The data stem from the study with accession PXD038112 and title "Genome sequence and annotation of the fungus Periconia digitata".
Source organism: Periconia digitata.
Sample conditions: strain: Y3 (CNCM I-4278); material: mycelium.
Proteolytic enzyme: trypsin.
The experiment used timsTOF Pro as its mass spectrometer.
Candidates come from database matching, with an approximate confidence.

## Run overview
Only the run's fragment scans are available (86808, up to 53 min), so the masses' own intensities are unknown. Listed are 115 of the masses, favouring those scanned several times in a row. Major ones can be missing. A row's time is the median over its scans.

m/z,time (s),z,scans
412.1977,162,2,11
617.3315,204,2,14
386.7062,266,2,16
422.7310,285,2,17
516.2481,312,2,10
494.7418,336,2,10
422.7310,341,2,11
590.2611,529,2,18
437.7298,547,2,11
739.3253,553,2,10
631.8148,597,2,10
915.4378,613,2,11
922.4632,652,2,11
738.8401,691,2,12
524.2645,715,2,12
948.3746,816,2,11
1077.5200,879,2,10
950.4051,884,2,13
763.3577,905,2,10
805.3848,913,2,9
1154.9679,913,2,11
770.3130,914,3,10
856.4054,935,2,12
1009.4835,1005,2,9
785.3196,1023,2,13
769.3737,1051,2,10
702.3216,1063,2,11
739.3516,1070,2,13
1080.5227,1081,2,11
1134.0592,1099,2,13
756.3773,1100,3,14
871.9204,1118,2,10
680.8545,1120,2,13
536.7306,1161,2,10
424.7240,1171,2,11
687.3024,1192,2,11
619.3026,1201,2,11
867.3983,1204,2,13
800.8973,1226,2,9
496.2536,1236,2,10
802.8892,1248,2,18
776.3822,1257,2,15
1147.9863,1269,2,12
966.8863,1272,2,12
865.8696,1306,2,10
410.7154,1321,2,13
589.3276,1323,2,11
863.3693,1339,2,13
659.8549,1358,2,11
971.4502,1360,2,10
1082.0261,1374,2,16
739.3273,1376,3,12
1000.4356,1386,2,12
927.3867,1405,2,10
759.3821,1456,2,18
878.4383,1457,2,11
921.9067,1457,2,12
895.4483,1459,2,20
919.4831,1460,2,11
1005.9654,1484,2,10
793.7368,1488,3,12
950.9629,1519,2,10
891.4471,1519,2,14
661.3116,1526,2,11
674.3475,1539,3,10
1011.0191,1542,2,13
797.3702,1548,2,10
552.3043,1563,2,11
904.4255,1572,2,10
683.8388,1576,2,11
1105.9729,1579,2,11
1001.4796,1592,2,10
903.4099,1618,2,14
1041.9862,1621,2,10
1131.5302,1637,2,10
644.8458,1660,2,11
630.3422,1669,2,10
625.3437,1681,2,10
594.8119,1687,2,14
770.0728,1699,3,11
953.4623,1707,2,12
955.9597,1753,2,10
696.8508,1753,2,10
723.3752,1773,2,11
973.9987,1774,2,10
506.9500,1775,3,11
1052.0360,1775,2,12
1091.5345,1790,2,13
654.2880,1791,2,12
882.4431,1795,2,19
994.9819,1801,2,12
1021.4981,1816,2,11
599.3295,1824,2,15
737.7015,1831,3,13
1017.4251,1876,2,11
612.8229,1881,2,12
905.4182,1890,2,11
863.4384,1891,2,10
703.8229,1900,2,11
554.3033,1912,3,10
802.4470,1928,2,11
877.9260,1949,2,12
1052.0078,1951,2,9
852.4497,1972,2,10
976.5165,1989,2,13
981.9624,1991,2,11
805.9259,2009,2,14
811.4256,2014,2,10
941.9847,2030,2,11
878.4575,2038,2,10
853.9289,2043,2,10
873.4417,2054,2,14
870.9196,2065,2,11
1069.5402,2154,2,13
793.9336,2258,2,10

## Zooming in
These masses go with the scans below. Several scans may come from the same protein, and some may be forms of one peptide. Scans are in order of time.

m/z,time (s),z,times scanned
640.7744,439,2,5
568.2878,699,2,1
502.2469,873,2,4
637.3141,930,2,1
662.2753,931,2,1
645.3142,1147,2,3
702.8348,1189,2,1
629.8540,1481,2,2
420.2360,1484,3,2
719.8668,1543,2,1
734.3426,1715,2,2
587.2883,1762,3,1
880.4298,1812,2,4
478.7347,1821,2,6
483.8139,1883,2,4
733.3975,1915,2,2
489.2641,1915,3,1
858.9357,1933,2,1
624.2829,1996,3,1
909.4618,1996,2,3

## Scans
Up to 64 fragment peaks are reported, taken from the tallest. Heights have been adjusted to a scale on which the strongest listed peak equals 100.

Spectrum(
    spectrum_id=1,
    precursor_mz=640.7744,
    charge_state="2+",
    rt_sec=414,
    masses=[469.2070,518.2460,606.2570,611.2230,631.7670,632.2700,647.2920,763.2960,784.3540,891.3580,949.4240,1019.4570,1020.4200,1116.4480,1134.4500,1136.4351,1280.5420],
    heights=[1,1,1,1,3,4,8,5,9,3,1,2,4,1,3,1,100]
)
Annotation: 518.25 y(4); 647.29 y(5) +E; 784.35 y(6) +H; 763.30 b(6); 891.36 b(7) +Q; 1020.42 b(8) +E; 1134.45 b(9) +N; 1116.45 b(9)-H2O; 631.77 p-H2O++; 632.27 p-NH3++; 1280.54 p
Suggested sequence: FDAYHEQENK (99%)
Protein: Septin-type G domain-containing protein (PDIGIT_LOCUS218, A0A9W4TZ78)

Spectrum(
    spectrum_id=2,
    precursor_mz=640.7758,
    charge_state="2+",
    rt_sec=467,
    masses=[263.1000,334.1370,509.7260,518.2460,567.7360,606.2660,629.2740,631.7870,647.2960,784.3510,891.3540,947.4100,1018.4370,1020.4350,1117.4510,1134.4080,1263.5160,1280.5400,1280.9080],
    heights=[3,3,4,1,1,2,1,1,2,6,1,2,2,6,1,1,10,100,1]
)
Same precursor as scan 1. Recurring here: that scan's b(7), y(4), y(5) and y(6).
Annotation: 518.25 y(4); 647.30 y(5) +E; 784.35 y(6) +H; 947.41 y(7) +Y; 1018.44 y(8) +A; 509.73 y(8)++; 263.10 b(2) +FD; 334.14 b(3) +A; 891.35 b(7); 629.27 y(5)-H2O; 1280.54 p
Suggested sequence: FDAYHEQENK (99%)
Protein: Septin-type G domain-containing protein (PDIGIT_LOCUS218, A0A9W4TZ78)

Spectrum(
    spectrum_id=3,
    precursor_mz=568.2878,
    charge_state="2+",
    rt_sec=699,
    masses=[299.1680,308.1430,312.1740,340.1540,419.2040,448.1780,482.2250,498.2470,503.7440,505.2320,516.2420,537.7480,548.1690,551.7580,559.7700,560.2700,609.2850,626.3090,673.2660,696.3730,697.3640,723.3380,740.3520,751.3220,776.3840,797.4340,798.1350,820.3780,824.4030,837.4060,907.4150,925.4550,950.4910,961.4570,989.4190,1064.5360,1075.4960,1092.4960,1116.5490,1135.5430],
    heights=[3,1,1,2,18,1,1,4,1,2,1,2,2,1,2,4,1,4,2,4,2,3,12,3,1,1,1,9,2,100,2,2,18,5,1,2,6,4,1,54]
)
Annotation: 312.17 y(2) +HR; 498.25 y(3) +W; 626.31 y(4) +Q; 740.35 y(5) +N; 837.41 y(6) +P; 419.20 y(6)++; 950.49 y(7) +L; 1064.54 y(8) +N; 299.17 b(3) +ANL; 824.40 b(7); 961.46 b(8) +H; 609.29 y(4)-NH3; 723.34 y(5)-NH3; 820.38 y(6)-NH3; 559.77 p-NH3++
Suggested sequence: ANLPNQWHR (99%)
Protein: Septin-type G domain-containing protein (PDIGIT_LOCUS218, A0A9W4TZ78)

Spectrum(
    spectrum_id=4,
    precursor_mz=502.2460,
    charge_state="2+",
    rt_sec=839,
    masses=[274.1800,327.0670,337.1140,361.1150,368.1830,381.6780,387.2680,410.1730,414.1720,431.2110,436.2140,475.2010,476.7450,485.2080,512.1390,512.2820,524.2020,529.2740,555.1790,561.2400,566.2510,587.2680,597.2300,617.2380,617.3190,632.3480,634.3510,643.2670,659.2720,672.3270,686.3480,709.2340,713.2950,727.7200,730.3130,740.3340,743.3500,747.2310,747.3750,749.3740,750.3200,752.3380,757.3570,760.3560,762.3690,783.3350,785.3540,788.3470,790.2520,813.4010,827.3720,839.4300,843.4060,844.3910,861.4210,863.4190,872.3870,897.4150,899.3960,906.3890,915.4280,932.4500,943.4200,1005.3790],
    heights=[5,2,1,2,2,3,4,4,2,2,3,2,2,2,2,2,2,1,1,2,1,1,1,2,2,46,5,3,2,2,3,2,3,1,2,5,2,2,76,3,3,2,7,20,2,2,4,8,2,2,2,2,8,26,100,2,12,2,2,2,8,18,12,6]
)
Annotation: 274.18 y(2) +VR; 387.27 y(3) +I; 632.35 y(5) +MN; 747.38 y(6) +D; 861.42 y(7) +N; 431.21 y(7)++; 932.45 y(8) +A; 617.24 b(6); 730.31 b(7) +I; 843.41 y(7)-H2O; 844.39 y(7)-NH3; 915.43 y(8)-NH3; 713.30 b(7)-NH3; 361.12 NDM internal
Suggested sequence: AANDMNIVR (99%)
Protein: Septin-type G domain-containing protein (PDIGIT_LOCUS218, A0A9W4TZ78)

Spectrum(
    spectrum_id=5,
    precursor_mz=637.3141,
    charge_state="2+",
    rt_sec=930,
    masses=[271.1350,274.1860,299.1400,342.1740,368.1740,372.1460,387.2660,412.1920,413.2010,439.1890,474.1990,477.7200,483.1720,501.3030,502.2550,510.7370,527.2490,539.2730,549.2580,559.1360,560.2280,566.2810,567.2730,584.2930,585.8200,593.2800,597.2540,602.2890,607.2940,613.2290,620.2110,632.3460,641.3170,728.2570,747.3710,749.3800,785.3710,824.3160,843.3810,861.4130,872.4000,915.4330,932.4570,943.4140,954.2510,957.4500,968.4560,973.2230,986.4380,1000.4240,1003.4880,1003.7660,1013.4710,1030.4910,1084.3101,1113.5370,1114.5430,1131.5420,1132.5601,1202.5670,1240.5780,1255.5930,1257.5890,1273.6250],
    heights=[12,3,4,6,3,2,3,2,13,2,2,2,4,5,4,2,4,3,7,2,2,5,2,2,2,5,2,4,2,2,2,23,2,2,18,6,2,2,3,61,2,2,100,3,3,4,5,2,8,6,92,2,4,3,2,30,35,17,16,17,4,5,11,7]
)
Compared with scan 4, this peptide measures about 270.14 Da heavier. The peaks in common include scan 4's y(2), y(3), y(5), y(6), y(7) and y(8). Moved by the same mass, divided by the ion's charge: scan 4's y(7)++ to 566.28 (y(10)++ here).
Annotation: 274.19 y(2) +VR; 387.27 y(3) +I; 501.30 y(4) +N; 632.35 y(5) +M; 747.37 y(6) +D; 861.41 y(7) +N; 932.46 y(8) +A; 1003.49 y(9) +A; 502.26 y(9)++; 1131.54 y(10) +Q; 566.28 y(10)++; 1202.57 y(11) +A; 271.14 b(3) +AAQ; 342.17 b(4) +A; 413.20 b(5) +A; 527.25 b(6) +N; 1000.42 b(10); 915.43 y(8)-NH3; 1113.54 y(10)-H2O; 593.28 y(11)-NH3++; 372.15 AAND internal; 474.20 DMNI internal; 1114.54 y(10)-H2O isotope
Suggested sequence: AAQAANDMNIVR (99%)
Protein: Septin-type G domain-containing protein (PDIGIT_LOCUS218, A0A9W4TZ78)

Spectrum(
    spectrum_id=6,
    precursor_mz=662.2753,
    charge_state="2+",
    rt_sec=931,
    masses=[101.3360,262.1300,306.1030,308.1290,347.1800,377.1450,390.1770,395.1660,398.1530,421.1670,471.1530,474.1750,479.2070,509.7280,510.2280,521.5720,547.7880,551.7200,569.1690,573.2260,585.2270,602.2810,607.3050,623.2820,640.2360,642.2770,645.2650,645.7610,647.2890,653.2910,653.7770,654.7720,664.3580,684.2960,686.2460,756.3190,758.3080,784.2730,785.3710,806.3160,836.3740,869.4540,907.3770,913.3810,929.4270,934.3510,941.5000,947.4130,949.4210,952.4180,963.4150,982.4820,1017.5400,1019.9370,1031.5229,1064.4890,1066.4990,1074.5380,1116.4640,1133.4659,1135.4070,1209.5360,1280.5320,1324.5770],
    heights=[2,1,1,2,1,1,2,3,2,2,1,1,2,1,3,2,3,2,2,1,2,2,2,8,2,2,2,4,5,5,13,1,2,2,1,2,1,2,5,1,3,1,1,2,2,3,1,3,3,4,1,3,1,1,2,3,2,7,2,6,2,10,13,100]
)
Annotation: 647.29 y(5); 947.41 y(7) +YH; 509.73 y(8)++ +A; 1133.47 y(9) +D; 306.10 b(2) +[Carbamyl]-FD; 377.15 b(3) +A; 806.32 b(6) +YHE; 934.35 b(7) +Q; 1116.46 y(9)-NH3; 653.78 p-NH3++
Suggested sequence: [Carbamyl]-FDAYHEQENK (50%); else anything else (50%)
Protein: Septin-type G domain-containing protein (PDIGIT_LOCUS218, A0A9W4TZ78), if the peptide is right

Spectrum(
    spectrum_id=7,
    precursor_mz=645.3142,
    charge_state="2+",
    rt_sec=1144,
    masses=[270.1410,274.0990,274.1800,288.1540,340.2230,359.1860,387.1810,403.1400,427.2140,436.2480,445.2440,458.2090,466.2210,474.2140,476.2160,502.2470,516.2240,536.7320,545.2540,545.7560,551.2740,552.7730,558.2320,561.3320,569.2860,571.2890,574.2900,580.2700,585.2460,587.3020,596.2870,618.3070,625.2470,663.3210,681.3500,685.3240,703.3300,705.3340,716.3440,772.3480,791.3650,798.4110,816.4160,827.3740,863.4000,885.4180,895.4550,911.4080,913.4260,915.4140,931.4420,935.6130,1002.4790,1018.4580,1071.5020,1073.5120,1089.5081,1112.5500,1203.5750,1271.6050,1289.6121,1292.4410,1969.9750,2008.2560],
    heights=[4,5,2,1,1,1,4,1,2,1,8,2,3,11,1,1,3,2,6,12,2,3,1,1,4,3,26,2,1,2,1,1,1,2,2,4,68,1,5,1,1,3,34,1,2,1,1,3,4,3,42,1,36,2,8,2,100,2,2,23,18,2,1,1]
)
Annotation: 274.18 y(2) +VR; 445.24 y(4) +NG; 574.29 y(5) +E; 703.33 y(6) +E; 816.42 y(7) +I; 931.44 y(8) +D; 466.22 y(8)++; 1002.48 y(9) +A; 1089.51 y(10) +S; 545.25 y(10)++; 288.15 b(3) +SIS; 359.19 b(4) +A; 474.21 b(5) +D; 587.30 b(6) +I; 716.34 b(7) +E; 685.32 y(6)-H2O; 798.41 y(7)-H2O; 913.43 y(8)-H2O; 1071.50 y(10)-H2O; 270.14 b(3)-H2O; 569.29 b(6)-H2O; 827.37 b(8)-H2O; 274.10 SAD internal
Suggested sequence: SISADIEENGVR (99%)
Protein: Septin-type G domain-containing protein (PDIGIT_LOCUS218, A0A9W4TZ78)

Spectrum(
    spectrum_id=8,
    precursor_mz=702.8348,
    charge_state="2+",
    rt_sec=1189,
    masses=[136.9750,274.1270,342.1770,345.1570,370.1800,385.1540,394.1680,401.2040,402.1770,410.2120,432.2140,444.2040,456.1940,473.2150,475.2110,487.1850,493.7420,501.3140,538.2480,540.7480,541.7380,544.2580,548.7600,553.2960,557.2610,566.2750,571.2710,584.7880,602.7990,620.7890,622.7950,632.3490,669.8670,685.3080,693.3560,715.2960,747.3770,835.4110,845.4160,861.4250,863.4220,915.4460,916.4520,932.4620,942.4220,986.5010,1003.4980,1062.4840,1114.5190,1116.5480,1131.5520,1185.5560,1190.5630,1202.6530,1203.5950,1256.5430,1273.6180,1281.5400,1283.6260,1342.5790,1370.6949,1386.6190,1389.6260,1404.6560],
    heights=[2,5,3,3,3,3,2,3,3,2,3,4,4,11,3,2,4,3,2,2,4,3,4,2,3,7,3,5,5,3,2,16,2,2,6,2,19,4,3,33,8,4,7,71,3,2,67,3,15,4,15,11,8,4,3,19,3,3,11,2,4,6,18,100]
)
Against scan 5, this peptide measures about 131.04 Da heavier. Recurring here: that scan's y(4), y(5), y(6), y(7), y(8), y(9), y(10) and y(10)++. Moved by the same mass: scan 5's b(3) to 402.18 (b(4) here), b(4) to 473.22 (b(5) here).
Annotation: 501.31 y(4); 632.35 y(5) +M; 747.38 y(6) +D; 861.43 y(7) +N; 932.46 y(8) +A; 1003.50 y(9) +A; 1131.55 y(10) +Q; 566.28 y(10)++; 1273.62 y(12) +AA; 274.13 b(3) +MAA; 402.18 b(4) +Q; 473.22 b(5) +A; 544.26 b(6) +A; 915.45 y(8)-NH3; 493.74 y(9)-NH3++; 1114.52 y(10)-NH3; 1185.56 y(11)-NH3; 385.15 b(4)-NH3; 456.19 b(5)-NH3; 1404.66 p; 342.18 AAQA internal
Suggested sequence: MAAQAANDMNIVR (99%)
Protein: Septin-type G domain-containing protein (PDIGIT_LOCUS218, A0A9W4TZ78)

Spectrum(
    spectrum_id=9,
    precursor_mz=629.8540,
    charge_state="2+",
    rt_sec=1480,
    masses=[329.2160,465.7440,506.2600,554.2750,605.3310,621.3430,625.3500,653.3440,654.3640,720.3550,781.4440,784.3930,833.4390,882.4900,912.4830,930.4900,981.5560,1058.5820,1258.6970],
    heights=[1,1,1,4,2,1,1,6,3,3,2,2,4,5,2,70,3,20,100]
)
Annotation: 506.26 y(4); 605.33 y(5) +V; 720.36 y(6) +D; 833.44 y(7) +L; 930.49 y(8) +P; 465.74 y(8)++; 1058.58 y(9) +K; 329.22 b(3) +SLK; 882.49 b(8); 981.56 b(9) +V; 912.48 y(8)-H2O; 621.34 p-NH3++; 1258.70 p; 554.28 PLDVE internal; 653.34 PLDVEV internal
Suggested sequence: SLKPLDVEVMK (99%)
Protein: Septin-type G domain-containing protein (PDIGIT_LOCUS218, A0A9W4TZ78)

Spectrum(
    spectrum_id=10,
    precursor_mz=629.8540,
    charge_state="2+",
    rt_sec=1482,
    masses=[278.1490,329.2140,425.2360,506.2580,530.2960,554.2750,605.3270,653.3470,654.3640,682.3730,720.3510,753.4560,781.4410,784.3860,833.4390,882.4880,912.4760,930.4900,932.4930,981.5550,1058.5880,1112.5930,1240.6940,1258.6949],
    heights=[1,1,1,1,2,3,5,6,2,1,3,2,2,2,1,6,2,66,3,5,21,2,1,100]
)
Same precursor as scan 9 and at about the same time. Shared peaks include that scan's b(8), b(9), y(4), y(5), y(6), y(7), y(8) and y(9).
Annotation: 278.15 y(2) +MK; 506.26 y(4) +EV; 605.33 y(5) +V; 720.35 y(6) +D; 833.44 y(7) +L; 930.49 y(8) +P; 1058.59 y(9) +K; 329.21 b(3) +SLK; 753.46 b(7); 882.49 b(8) +E; 981.56 b(9) +V; 1112.59 b(10) +M; 912.48 y(8)-H2O; 1258.69 p; 425.24 PLDV internal; 554.28 PLDVE internal; 653.35 PLDVEV internal
Suggested sequence: SLKPLDVEVMK (99%)
Protein: Septin-type G domain-containing protein (PDIGIT_LOCUS218, A0A9W4TZ78)

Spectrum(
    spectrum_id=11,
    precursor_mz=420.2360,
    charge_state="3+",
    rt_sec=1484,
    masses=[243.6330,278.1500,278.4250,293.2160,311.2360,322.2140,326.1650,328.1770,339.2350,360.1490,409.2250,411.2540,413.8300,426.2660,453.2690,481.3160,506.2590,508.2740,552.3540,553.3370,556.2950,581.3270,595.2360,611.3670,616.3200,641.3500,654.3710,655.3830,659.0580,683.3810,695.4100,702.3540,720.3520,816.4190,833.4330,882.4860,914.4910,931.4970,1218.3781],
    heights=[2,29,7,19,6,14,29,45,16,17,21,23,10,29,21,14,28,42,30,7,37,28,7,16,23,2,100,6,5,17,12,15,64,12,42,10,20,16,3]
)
Same neutral mass as scan 9, in a different charge state and at about the same time. Recurring here: that scan's b(8), y(4), y(6) and y(7).
Annotation: 278.15 y(2) +MK; 506.26 y(4) +EV; 720.35 y(6) +DV; 833.43 y(7) +L; 426.27 b(4); 654.37 b(6) +LD; 882.49 b(8) +VE; 326.17 PLD internal; 339.24 LKP internal
Suggested sequence: SLKPLDVEVMK (99%)
Protein: Septin-type G domain-containing protein (PDIGIT_LOCUS218, A0A9W4TZ78)

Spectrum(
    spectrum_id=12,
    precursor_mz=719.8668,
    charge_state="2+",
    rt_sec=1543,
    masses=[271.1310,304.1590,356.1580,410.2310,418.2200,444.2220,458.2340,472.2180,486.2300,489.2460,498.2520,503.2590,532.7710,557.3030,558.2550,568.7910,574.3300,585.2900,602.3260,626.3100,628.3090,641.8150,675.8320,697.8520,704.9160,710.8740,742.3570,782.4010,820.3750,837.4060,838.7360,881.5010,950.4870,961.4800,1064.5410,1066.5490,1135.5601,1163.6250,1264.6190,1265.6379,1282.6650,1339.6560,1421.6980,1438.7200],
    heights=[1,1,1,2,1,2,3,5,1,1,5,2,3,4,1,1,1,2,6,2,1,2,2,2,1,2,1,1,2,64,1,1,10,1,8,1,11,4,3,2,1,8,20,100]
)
Against scan 3, this peptide measures about 303.16 Da heavier. The peaks in common include that scan's y(3), y(4), y(6), y(7) and y(8). Shifted by that mass: that scan's b(3) to 602.33 (b(6) here), b(8) to 1264.62 (b(11) here).
Annotation: 498.25 y(3) +WHR; 626.31 y(4) +Q; 837.41 y(6) +PN; 950.49 y(7) +L; 1064.54 y(8) +N; 532.77 y(8)++; 1135.56 y(9) +A; 1282.67 y(10) +F; 641.82 y(10)++; 1339.66 y(11) +G; 304.16 b(3) +VGF; 489.25 b(5) +AN; 602.33 b(6) +L; 1264.62 b(11); 820.38 y(6)-NH3; 1265.64 y(10)-NH3; 472.22 b(5)-NH3; 585.29 b(6)-NH3; 574.33 a(6); 710.87 p-H2O++; 1438.72 p
Suggested sequence: VGFANLPNQWHR (99%)
Protein: Septin-type G domain-containing protein (PDIGIT_LOCUS218, A0A9W4TZ78)

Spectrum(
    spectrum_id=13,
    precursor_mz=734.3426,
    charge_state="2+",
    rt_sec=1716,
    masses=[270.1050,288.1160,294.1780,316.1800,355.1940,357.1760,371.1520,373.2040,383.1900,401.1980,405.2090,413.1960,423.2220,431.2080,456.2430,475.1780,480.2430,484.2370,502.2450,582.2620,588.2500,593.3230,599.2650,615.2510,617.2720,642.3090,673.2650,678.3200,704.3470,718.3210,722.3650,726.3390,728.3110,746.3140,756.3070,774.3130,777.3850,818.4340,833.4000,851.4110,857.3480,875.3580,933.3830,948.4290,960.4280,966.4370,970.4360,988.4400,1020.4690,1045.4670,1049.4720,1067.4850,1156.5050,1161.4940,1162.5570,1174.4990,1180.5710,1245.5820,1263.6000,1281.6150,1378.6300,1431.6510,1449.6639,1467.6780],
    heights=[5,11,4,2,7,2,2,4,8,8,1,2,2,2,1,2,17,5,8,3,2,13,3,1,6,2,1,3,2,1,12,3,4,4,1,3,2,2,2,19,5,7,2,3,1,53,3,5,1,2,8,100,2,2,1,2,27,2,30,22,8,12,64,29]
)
Annotation: 294.18 y(2) +FK; 423.22 y(3) +E; 480.24 y(4) +G; 593.32 y(5) +I; 722.37 y(6) +E; 851.41 y(7) +E; 966.44 y(8) +D; 1067.49 y(9) +T; 1180.57 y(10) +L; 1281.62 y(11) +T; 288.12 b(3) +ADT; 401.20 b(4) +L; 502.25 b(5) +T; 617.27 b(6) +D; 746.31 b(7) +E; 875.36 b(8) +E; 988.44 b(9) +I; 1045.47 b(10) +G; 1174.50 b(11) +E; 405.21 y(3)-H2O; 704.35 y(6)-H2O; 833.40 y(7)-H2O; 948.43 y(8)-H2O; 1049.47 y(9)-H2O; 1162.56 y(10)-H2O; 582.26 y(10)-NH3++; 1263.60 y(11)-H2O; 1378.63 y(12)-H2O; 270.11 b(3)-H2O; 383.19 b(4)-H2O; 484.24 b(5)-H2O; 599.27 b(6)-H2O; 728.31 b(7)-H2O; 857.35 b(8)-H2O; 970.44 b(9)-H2O; 1156.51 b(11)-H2O; 373.20 a(4); 718.32 a(7); 1467.68 p; 431.21 DTLT internal
Suggested sequence: ADTLTDEEIGEFK (99%)
Protein: Septin-type G domain-containing protein (PDIGIT_LOCUS218, A0A9W4TZ78)

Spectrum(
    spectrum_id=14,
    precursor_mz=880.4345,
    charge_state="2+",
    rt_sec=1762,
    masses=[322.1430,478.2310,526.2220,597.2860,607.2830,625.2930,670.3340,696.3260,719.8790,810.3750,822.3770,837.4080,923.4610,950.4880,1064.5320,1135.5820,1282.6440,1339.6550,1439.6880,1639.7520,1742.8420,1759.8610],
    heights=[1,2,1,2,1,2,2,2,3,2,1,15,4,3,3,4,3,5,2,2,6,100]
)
Compared with scan 12, this peptide measures about 321.14 Da heavier. The peaks in common include that scan's y(6), y(7), y(8), y(9), y(10) and y(11). Shifted by that mass: that scan's b(3) to 625.29 (b(6) here), b(5) to 810.38 (b(8) here), b(6) to 923.46 (b(9) here).
Annotation: 837.41 y(6); 950.49 y(7) +L; 1064.53 y(8) +N; 1135.58 y(9) +A; 1282.64 y(10) +F; 1339.66 y(11) +G; 670.33 y(11)++; 719.88 y(12)++ +V; 322.14 b(3) +TGY; 478.23 b(5) +VG; 625.29 b(6) +F; 696.33 b(7) +A; 810.38 b(8) +N; 923.46 b(9) +L; 607.28 b(6)-H2O; 1759.86 p
Suggested sequence: TGYVGFANLPNQWHR (99%)
Protein: Septin-type G domain-containing protein (PDIGIT_LOCUS218, A0A9W4TZ78)

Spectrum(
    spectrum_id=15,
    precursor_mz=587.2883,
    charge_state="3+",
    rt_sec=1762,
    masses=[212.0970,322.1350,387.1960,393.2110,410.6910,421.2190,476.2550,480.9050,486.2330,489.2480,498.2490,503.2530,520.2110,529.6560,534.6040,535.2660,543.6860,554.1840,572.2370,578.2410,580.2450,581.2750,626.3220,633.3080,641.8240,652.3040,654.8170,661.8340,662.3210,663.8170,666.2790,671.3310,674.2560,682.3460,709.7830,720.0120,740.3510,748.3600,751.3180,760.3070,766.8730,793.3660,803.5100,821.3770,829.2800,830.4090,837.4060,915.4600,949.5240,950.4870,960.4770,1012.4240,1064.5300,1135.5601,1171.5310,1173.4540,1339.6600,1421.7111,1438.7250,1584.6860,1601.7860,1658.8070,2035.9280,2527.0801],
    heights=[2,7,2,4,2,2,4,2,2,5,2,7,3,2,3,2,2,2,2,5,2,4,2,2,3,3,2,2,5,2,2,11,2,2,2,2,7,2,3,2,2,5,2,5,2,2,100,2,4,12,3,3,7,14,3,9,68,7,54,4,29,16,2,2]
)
The same neutral mass as scan 14, in a different charge state and at about the same time. Recurring here: scan 14's b(3), y(6), y(7), y(8), y(9) and y(11).
Annotation: 498.25 y(3) +WHR; 626.32 y(4) +Q; 740.35 y(5) +N; 837.41 y(6) +P; 950.49 y(7) +L; 1064.53 y(8) +N; 1135.56 y(9) +A; 641.82 y(10)++ +F; 1339.66 y(11) +G; 1438.73 y(12) +V; 1601.79 y(13) +Y; 534.60 y(13)+++; 1658.81 y(14) +G; 322.14 b(3) +TGY; 793.37 b(14)++; 410.69 y(6)-NH3++; 633.31 y(10)-NH3++; 1421.71 y(12)-NH3; 581.28 p-H2O+++
Suggested sequence: TGYVGFANLPNQWHR (99%)
Protein: Septin-type G domain-containing protein (PDIGIT_LOCUS218, A0A9W4TZ78)

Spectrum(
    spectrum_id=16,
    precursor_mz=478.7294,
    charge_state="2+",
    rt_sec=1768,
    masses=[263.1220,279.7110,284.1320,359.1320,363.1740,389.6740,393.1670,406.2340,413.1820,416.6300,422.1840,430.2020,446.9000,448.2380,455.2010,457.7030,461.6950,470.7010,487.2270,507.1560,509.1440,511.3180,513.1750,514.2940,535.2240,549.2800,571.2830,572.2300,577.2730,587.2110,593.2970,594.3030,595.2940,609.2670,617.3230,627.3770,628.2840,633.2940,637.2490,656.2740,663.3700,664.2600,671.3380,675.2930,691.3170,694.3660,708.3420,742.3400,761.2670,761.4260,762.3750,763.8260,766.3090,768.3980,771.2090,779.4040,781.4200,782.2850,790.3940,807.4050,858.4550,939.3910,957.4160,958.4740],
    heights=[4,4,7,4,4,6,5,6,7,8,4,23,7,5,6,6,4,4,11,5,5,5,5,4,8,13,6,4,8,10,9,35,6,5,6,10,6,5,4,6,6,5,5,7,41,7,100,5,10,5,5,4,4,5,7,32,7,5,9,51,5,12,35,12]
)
Annotation: 363.17 y(3) +NVM; 594.30 b(5); 708.34 b(6) +N; 807.41 b(7) +V; 430.20 b(4)-NH3; 577.27 b(5)-NH3; 691.32 b(6)-NH3; 790.39 b(7)-NH3
Suggested sequence: KGFNFNVM (25%); else anything else (75%)
Protein: Septin-type G domain-containing protein (PDIGIT_LOCUS218, A0A9W4TZ78), if the peptide is right

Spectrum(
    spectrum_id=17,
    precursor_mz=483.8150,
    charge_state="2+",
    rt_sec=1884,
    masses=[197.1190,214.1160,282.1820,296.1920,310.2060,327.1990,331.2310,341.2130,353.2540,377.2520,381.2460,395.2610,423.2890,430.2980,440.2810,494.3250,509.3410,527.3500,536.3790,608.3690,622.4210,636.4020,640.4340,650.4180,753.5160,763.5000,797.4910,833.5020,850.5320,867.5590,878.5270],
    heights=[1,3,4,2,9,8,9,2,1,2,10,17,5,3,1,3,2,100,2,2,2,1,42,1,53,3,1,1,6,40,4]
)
Annotation: 331.23 y(3) +IAK; 430.30 y(4) +V; 527.35 y(5) +P; 640.43 y(6) +I; 753.52 y(7) +L; 867.56 y(8) +N; 214.12 b(2) +VN; 327.20 b(3) +L; 440.28 b(4) +I; 636.40 b(6) +PV; 850.53 y(8)-NH3; 341.21 NLI internal; 381.25 PVIA internal; 423.29 LIPV internal
Suggested sequence: VNLIPVIAK (99%)
Protein: Septin-type G domain-containing protein (PDIGIT_LOCUS218, A0A9W4TZ78)

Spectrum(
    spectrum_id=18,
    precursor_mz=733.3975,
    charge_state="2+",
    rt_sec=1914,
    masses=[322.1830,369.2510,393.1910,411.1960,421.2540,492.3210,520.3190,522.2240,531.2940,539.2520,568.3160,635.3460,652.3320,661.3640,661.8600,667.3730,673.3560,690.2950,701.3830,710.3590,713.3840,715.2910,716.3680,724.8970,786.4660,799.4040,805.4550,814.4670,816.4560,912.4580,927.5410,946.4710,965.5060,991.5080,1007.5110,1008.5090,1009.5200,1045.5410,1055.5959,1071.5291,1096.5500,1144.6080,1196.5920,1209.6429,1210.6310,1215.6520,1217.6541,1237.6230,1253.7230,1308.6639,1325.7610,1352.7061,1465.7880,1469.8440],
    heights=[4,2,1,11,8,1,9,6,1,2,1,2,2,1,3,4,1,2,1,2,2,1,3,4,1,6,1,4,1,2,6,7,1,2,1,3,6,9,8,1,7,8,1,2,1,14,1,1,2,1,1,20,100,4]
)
Annotation: 411.20 y(4); 539.25 y(5) +Q; 652.33 y(6) +I; 799.40 y(7) +F; 946.47 y(8) +F; 1045.54 y(9) +V; 1144.61 y(10) +V; 1215.65 y(11) +A; 1352.71 y(12) +H; 322.18 b(3) +IHA; 421.25 b(4) +V; 520.32 b(5) +V; 814.47 b(7) +FF; 927.54 b(8) +I; 1055.60 b(9) +Q; 393.19 y(4)-H2O; 522.22 y(5)-NH3; 568.32 b(10)-NH3++; 786.47 a(7); 1465.79 p
Suggested sequence: IHAVVFFIQPTGH (99%)
Protein: Septin-type G domain-containing protein (PDIGIT_LOCUS218, A0A9W4TZ78)

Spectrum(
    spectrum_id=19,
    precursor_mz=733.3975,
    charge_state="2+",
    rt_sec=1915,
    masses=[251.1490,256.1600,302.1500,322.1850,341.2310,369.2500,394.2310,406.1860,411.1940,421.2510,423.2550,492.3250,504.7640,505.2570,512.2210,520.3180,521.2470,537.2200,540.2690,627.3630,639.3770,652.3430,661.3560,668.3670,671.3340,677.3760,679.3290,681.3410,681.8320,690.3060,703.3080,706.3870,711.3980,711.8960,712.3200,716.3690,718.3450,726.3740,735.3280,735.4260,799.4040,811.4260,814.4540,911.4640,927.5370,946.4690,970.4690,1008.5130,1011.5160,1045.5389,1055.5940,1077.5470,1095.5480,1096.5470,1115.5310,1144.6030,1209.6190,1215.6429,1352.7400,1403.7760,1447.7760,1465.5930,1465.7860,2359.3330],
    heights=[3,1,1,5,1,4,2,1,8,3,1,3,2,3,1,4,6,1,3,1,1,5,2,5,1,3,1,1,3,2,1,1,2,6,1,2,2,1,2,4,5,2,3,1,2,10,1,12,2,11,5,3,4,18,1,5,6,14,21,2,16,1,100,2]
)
Same precursor as scan 18 and at about the same time. Shared peaks include that scan's b(8), b(9), y(4), y(7), y(8), y(9), y(10) and y(11).
Annotation: 411.19 y(4); 799.40 y(7) +FIQ; 946.47 y(8) +F; 1045.54 y(9) +V; 1144.60 y(10) +V; 1215.64 y(11) +A; 251.15 b(2) +IH; 322.19 b(3) +A; 421.25 b(4) +V; 520.32 b(5) +V; 814.45 b(7) +FF; 927.54 b(8) +I; 1055.59 b(9) +Q; 521.25 y(5)-H2O; 492.33 a(5); 1465.79 p
Suggested sequence: IHAVVFFIQPTGH (99%)
Protein: Septin-type G domain-containing protein (PDIGIT_LOCUS218, A0A9W4TZ78)

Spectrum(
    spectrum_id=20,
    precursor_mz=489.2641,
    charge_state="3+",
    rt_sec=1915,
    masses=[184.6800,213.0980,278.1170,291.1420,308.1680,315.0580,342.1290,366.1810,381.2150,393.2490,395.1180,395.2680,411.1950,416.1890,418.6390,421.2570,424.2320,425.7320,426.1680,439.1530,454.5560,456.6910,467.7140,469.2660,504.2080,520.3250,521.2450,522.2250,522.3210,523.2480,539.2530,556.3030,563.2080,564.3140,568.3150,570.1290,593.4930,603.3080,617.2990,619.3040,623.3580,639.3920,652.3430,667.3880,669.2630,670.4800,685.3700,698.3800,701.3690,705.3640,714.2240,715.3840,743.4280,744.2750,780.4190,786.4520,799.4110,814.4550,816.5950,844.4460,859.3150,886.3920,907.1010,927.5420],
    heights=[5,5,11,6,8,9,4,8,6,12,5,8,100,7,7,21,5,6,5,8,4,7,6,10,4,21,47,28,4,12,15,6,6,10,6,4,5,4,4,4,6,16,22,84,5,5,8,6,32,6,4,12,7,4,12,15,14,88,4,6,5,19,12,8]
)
Same neutral mass as scan 18, in a different charge state and at about the same time. The peaks in common include scan 18's b(4), b(5), b(7), b(8), y(4), y(5), y(6) and y(7).
Annotation: 213.10 y(2) +GH; 411.20 y(4) +PT; 539.25 y(5) +Q; 652.34 y(6) +I; 799.41 y(7) +F; 421.26 b(4); 520.33 b(5) +V; 667.39 b(6) +F; 814.46 b(7) +F; 927.54 b(8) +I; 521.25 y(5)-H2O; 522.23 y(5)-NH3; 568.32 b(10)-NH3++; 639.39 a(6)
Suggested sequence: IHAVVFFIQPTGH (99%)
Protein: Septin-type G domain-containing protein (PDIGIT_LOCUS218, A0A9W4TZ78)

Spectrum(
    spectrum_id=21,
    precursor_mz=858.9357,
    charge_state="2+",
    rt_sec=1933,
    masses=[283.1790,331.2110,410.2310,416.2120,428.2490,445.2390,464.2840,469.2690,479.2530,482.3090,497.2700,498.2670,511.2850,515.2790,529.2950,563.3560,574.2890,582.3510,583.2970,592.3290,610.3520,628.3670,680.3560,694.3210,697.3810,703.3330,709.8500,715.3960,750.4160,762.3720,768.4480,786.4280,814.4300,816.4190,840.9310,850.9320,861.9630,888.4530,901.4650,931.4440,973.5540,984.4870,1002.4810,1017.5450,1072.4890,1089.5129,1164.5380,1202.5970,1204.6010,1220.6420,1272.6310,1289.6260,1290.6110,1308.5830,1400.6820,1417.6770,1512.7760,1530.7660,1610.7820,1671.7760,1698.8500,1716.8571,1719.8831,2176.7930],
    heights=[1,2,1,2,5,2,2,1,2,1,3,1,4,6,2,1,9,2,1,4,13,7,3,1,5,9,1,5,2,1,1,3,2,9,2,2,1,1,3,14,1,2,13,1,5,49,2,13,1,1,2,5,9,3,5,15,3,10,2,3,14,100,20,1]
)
Relative to scan 7, this peptide measures about 427.24 Da heavier. The peaks in common include that scan's y(5), y(6), y(7), y(8), y(9) and y(10). Moved by the same mass: that scan's b(3) to 715.40 (b(7) here), b(4) to 786.43 (b(8) here), b(5) to 901.47 (b(9) here).
Annotation: 331.21 y(3) +GVR; 574.29 y(5) +EN; 703.33 y(6) +E; 816.42 y(7) +I; 931.44 y(8) +D; 1002.48 y(9) +A; 1089.51 y(10) +S; 1202.60 y(11) +I; 1289.63 y(12) +S; 1417.68 y(13) +Q; 1530.77 y(14) +I; 428.25 b(4); 515.28 b(5) +S; 628.37 b(6) +I; 715.40 b(7) +S; 786.43 b(8) +A; 901.47 b(9) +D; 1272.63 b(12) +IEE; 1072.49 y(10)-NH3; 1512.78 y(14)-H2O; 497.27 b(5)-H2O; 610.35 b(6)-H2O; 697.38 b(7)-H2O; 416.21 SIQS internal
Suggested sequence: VSIQSISADIEENGVR (99%)
Protein: Septin-type G domain-containing protein (PDIGIT_LOCUS218, A0A9W4TZ78)

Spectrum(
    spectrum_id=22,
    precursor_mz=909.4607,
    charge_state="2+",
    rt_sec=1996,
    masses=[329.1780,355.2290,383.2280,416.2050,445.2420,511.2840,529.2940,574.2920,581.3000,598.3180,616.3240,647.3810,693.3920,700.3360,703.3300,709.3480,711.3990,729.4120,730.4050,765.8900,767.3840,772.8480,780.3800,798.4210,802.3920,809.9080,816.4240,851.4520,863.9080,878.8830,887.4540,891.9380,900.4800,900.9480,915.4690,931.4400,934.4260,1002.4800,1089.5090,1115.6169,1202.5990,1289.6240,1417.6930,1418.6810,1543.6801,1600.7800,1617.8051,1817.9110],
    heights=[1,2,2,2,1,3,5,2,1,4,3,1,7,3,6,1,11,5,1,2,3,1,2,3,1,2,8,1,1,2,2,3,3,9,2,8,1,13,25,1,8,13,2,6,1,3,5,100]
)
Compared with scan 21, this peptide measures about 101.05 Da heavier. Recurring here: scan 21's y(6), y(7), y(8), y(9), y(10), y(11), y(12) and y(13). Shifted by that mass: that scan's b(4) to 529.29 (b(5) here), b(5) to 616.32 (b(6) here), b(6) to 729.41 (b(7) here).
Annotation: 574.29 y(5); 703.33 y(6) +E; 816.42 y(7) +I; 931.44 y(8) +D; 1002.48 y(9) +A; 1089.51 y(10) +S; 1202.60 y(11) +I; 1289.62 y(12) +S; 1417.69 y(13) +Q; 709.35 y(13)++; 765.89 y(14)++ +I; 1617.81 y(15) +S; 529.29 b(5); 616.32 b(6) +S; 729.41 b(7) +I; 700.34 y(13)-H2O++; 1600.78 y(15)-NH3; 383.23 b(4)-H2O; 511.28 b(5)-H2O; 598.32 b(6)-H2O; 711.40 b(7)-H2O; 798.42 b(8)-H2O; 900.95 p-NH3++; 1817.91 p; 329.18 SIQ internal
Suggested sequence: TVSIQSISADIEENGVR (99%)
Protein: Septin-type G domain-containing protein (PDIGIT_LOCUS218, A0A9W4TZ78)

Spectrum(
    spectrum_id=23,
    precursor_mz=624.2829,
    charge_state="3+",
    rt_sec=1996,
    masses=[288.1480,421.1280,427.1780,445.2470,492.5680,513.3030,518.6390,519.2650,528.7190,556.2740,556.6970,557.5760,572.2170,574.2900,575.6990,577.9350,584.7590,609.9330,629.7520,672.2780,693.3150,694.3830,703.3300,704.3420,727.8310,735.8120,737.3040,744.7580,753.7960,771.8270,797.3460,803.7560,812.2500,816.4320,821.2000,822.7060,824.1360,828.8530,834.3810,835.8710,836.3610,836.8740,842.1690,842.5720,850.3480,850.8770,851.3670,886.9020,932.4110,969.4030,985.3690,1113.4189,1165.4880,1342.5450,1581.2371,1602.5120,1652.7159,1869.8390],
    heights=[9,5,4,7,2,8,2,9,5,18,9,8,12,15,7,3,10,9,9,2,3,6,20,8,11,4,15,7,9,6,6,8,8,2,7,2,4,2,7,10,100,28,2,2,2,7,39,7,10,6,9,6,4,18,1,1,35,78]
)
Annotation: 445.25 y(4); 574.29 y(5) +E; 703.33 y(6) +E; 1342.55 y(12); 735.81 y(13)++ +Q; 835.87 y(15)++ +SI; 557.58 y(15)+++; 288.15 b(3) +TVS; 816.43 b(8); 556.27 y(5)-H2O; 1652.72 y(15)-H2O
Suggested sequence: TVSIQSISADIEENGVR with an iron(III) ion in place of three protons (+52.911 Da) (unlocalised) (40%); else anything else (60%)
Protein: Septin-type G domain-containing protein (PDIGIT_LOCUS218, A0A9W4TZ78), if the peptide is right

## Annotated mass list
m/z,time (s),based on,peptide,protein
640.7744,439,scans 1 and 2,FDAYHEQENK,Septin-type G domain-containing protein (A0A9W4TZ78)
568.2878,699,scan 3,ANLPNQWHR,Septin-type G domain-containing protein (A0A9W4TZ78)
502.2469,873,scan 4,AANDMNIVR,Septin-type G domain-containing protein (A0A9W4TZ78)
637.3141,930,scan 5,AAQAANDMNIVR,Septin-type G domain-containing protein (A0A9W4TZ78)
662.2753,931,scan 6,[Carbamyl]-FDAYHEQENK (only a guess),"Septin-type G domain-containing protein (A0A9W4TZ78), if the peptide is right"
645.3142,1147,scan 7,SISADIEENGVR,Septin-type G domain-containing protein (A0A9W4TZ78)
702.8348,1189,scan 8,MAAQAANDMNIVR,Septin-type G domain-containing protein (A0A9W4TZ78)
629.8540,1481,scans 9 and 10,SLKPLDVEVMK,Septin-type G domain-containing protein (A0A9W4TZ78)
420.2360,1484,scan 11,SLKPLDVEVMK,Septin-type G domain-containing protein (A0A9W4TZ78)
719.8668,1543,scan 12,VGFANLPNQWHR,Septin-type G domain-containing protein (A0A9W4TZ78)
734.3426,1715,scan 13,ADTLTDEEIGEFK,Septin-type G domain-containing protein (A0A9W4TZ78)
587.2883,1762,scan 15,TGYVGFANLPNQWHR,Septin-type G domain-containing protein (A0A9W4TZ78)
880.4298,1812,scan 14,TGYVGFANLPNQWHR,Septin-type G domain-containing protein (A0A9W4TZ78)
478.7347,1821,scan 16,KGFNFNVM (only a guess),"Septin-type G domain-containing protein (A0A9W4TZ78), if the peptide is right"
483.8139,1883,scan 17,VNLIPVIAK,Septin-type G domain-containing protein (A0A9W4TZ78)
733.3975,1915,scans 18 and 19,IHAVVFFIQPTGH,Septin-type G domain-containing protein (A0A9W4TZ78)
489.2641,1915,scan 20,IHAVVFFIQPTGH,Septin-type G domain-containing protein (A0A9W4TZ78)
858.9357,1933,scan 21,VSIQSISADIEENGVR,Septin-type G domain-containing protein (A0A9W4TZ78)
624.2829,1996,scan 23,"TVSIQSISADIEENGVR plus an iron(III) ion in place of three protons (+52.911 Da), site not determined (only a guess)","Septin-type G domain-containing protein (A0A9W4TZ78), if the peptide is right"
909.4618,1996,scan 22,TVSIQSISADIEENGVR,Septin-type G domain-containing protein (A0A9W4TZ78)

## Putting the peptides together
- Scans 1, 2, 3, 4, 5, 7, 8, 9, 10, 11, 12, 13, 14, 15, 17, 18, 19, 20, 21 and 22: 14 peptides of Septin-type G domain-containing protein (PDIGIT_LOCUS218, A0A9W4TZ78). These scans cover residues 26-38, 42-56, 105-121, 153-162, 173-196 and 202-223 of its 436 residues. Scans 6, 16 and 23 may belong here too.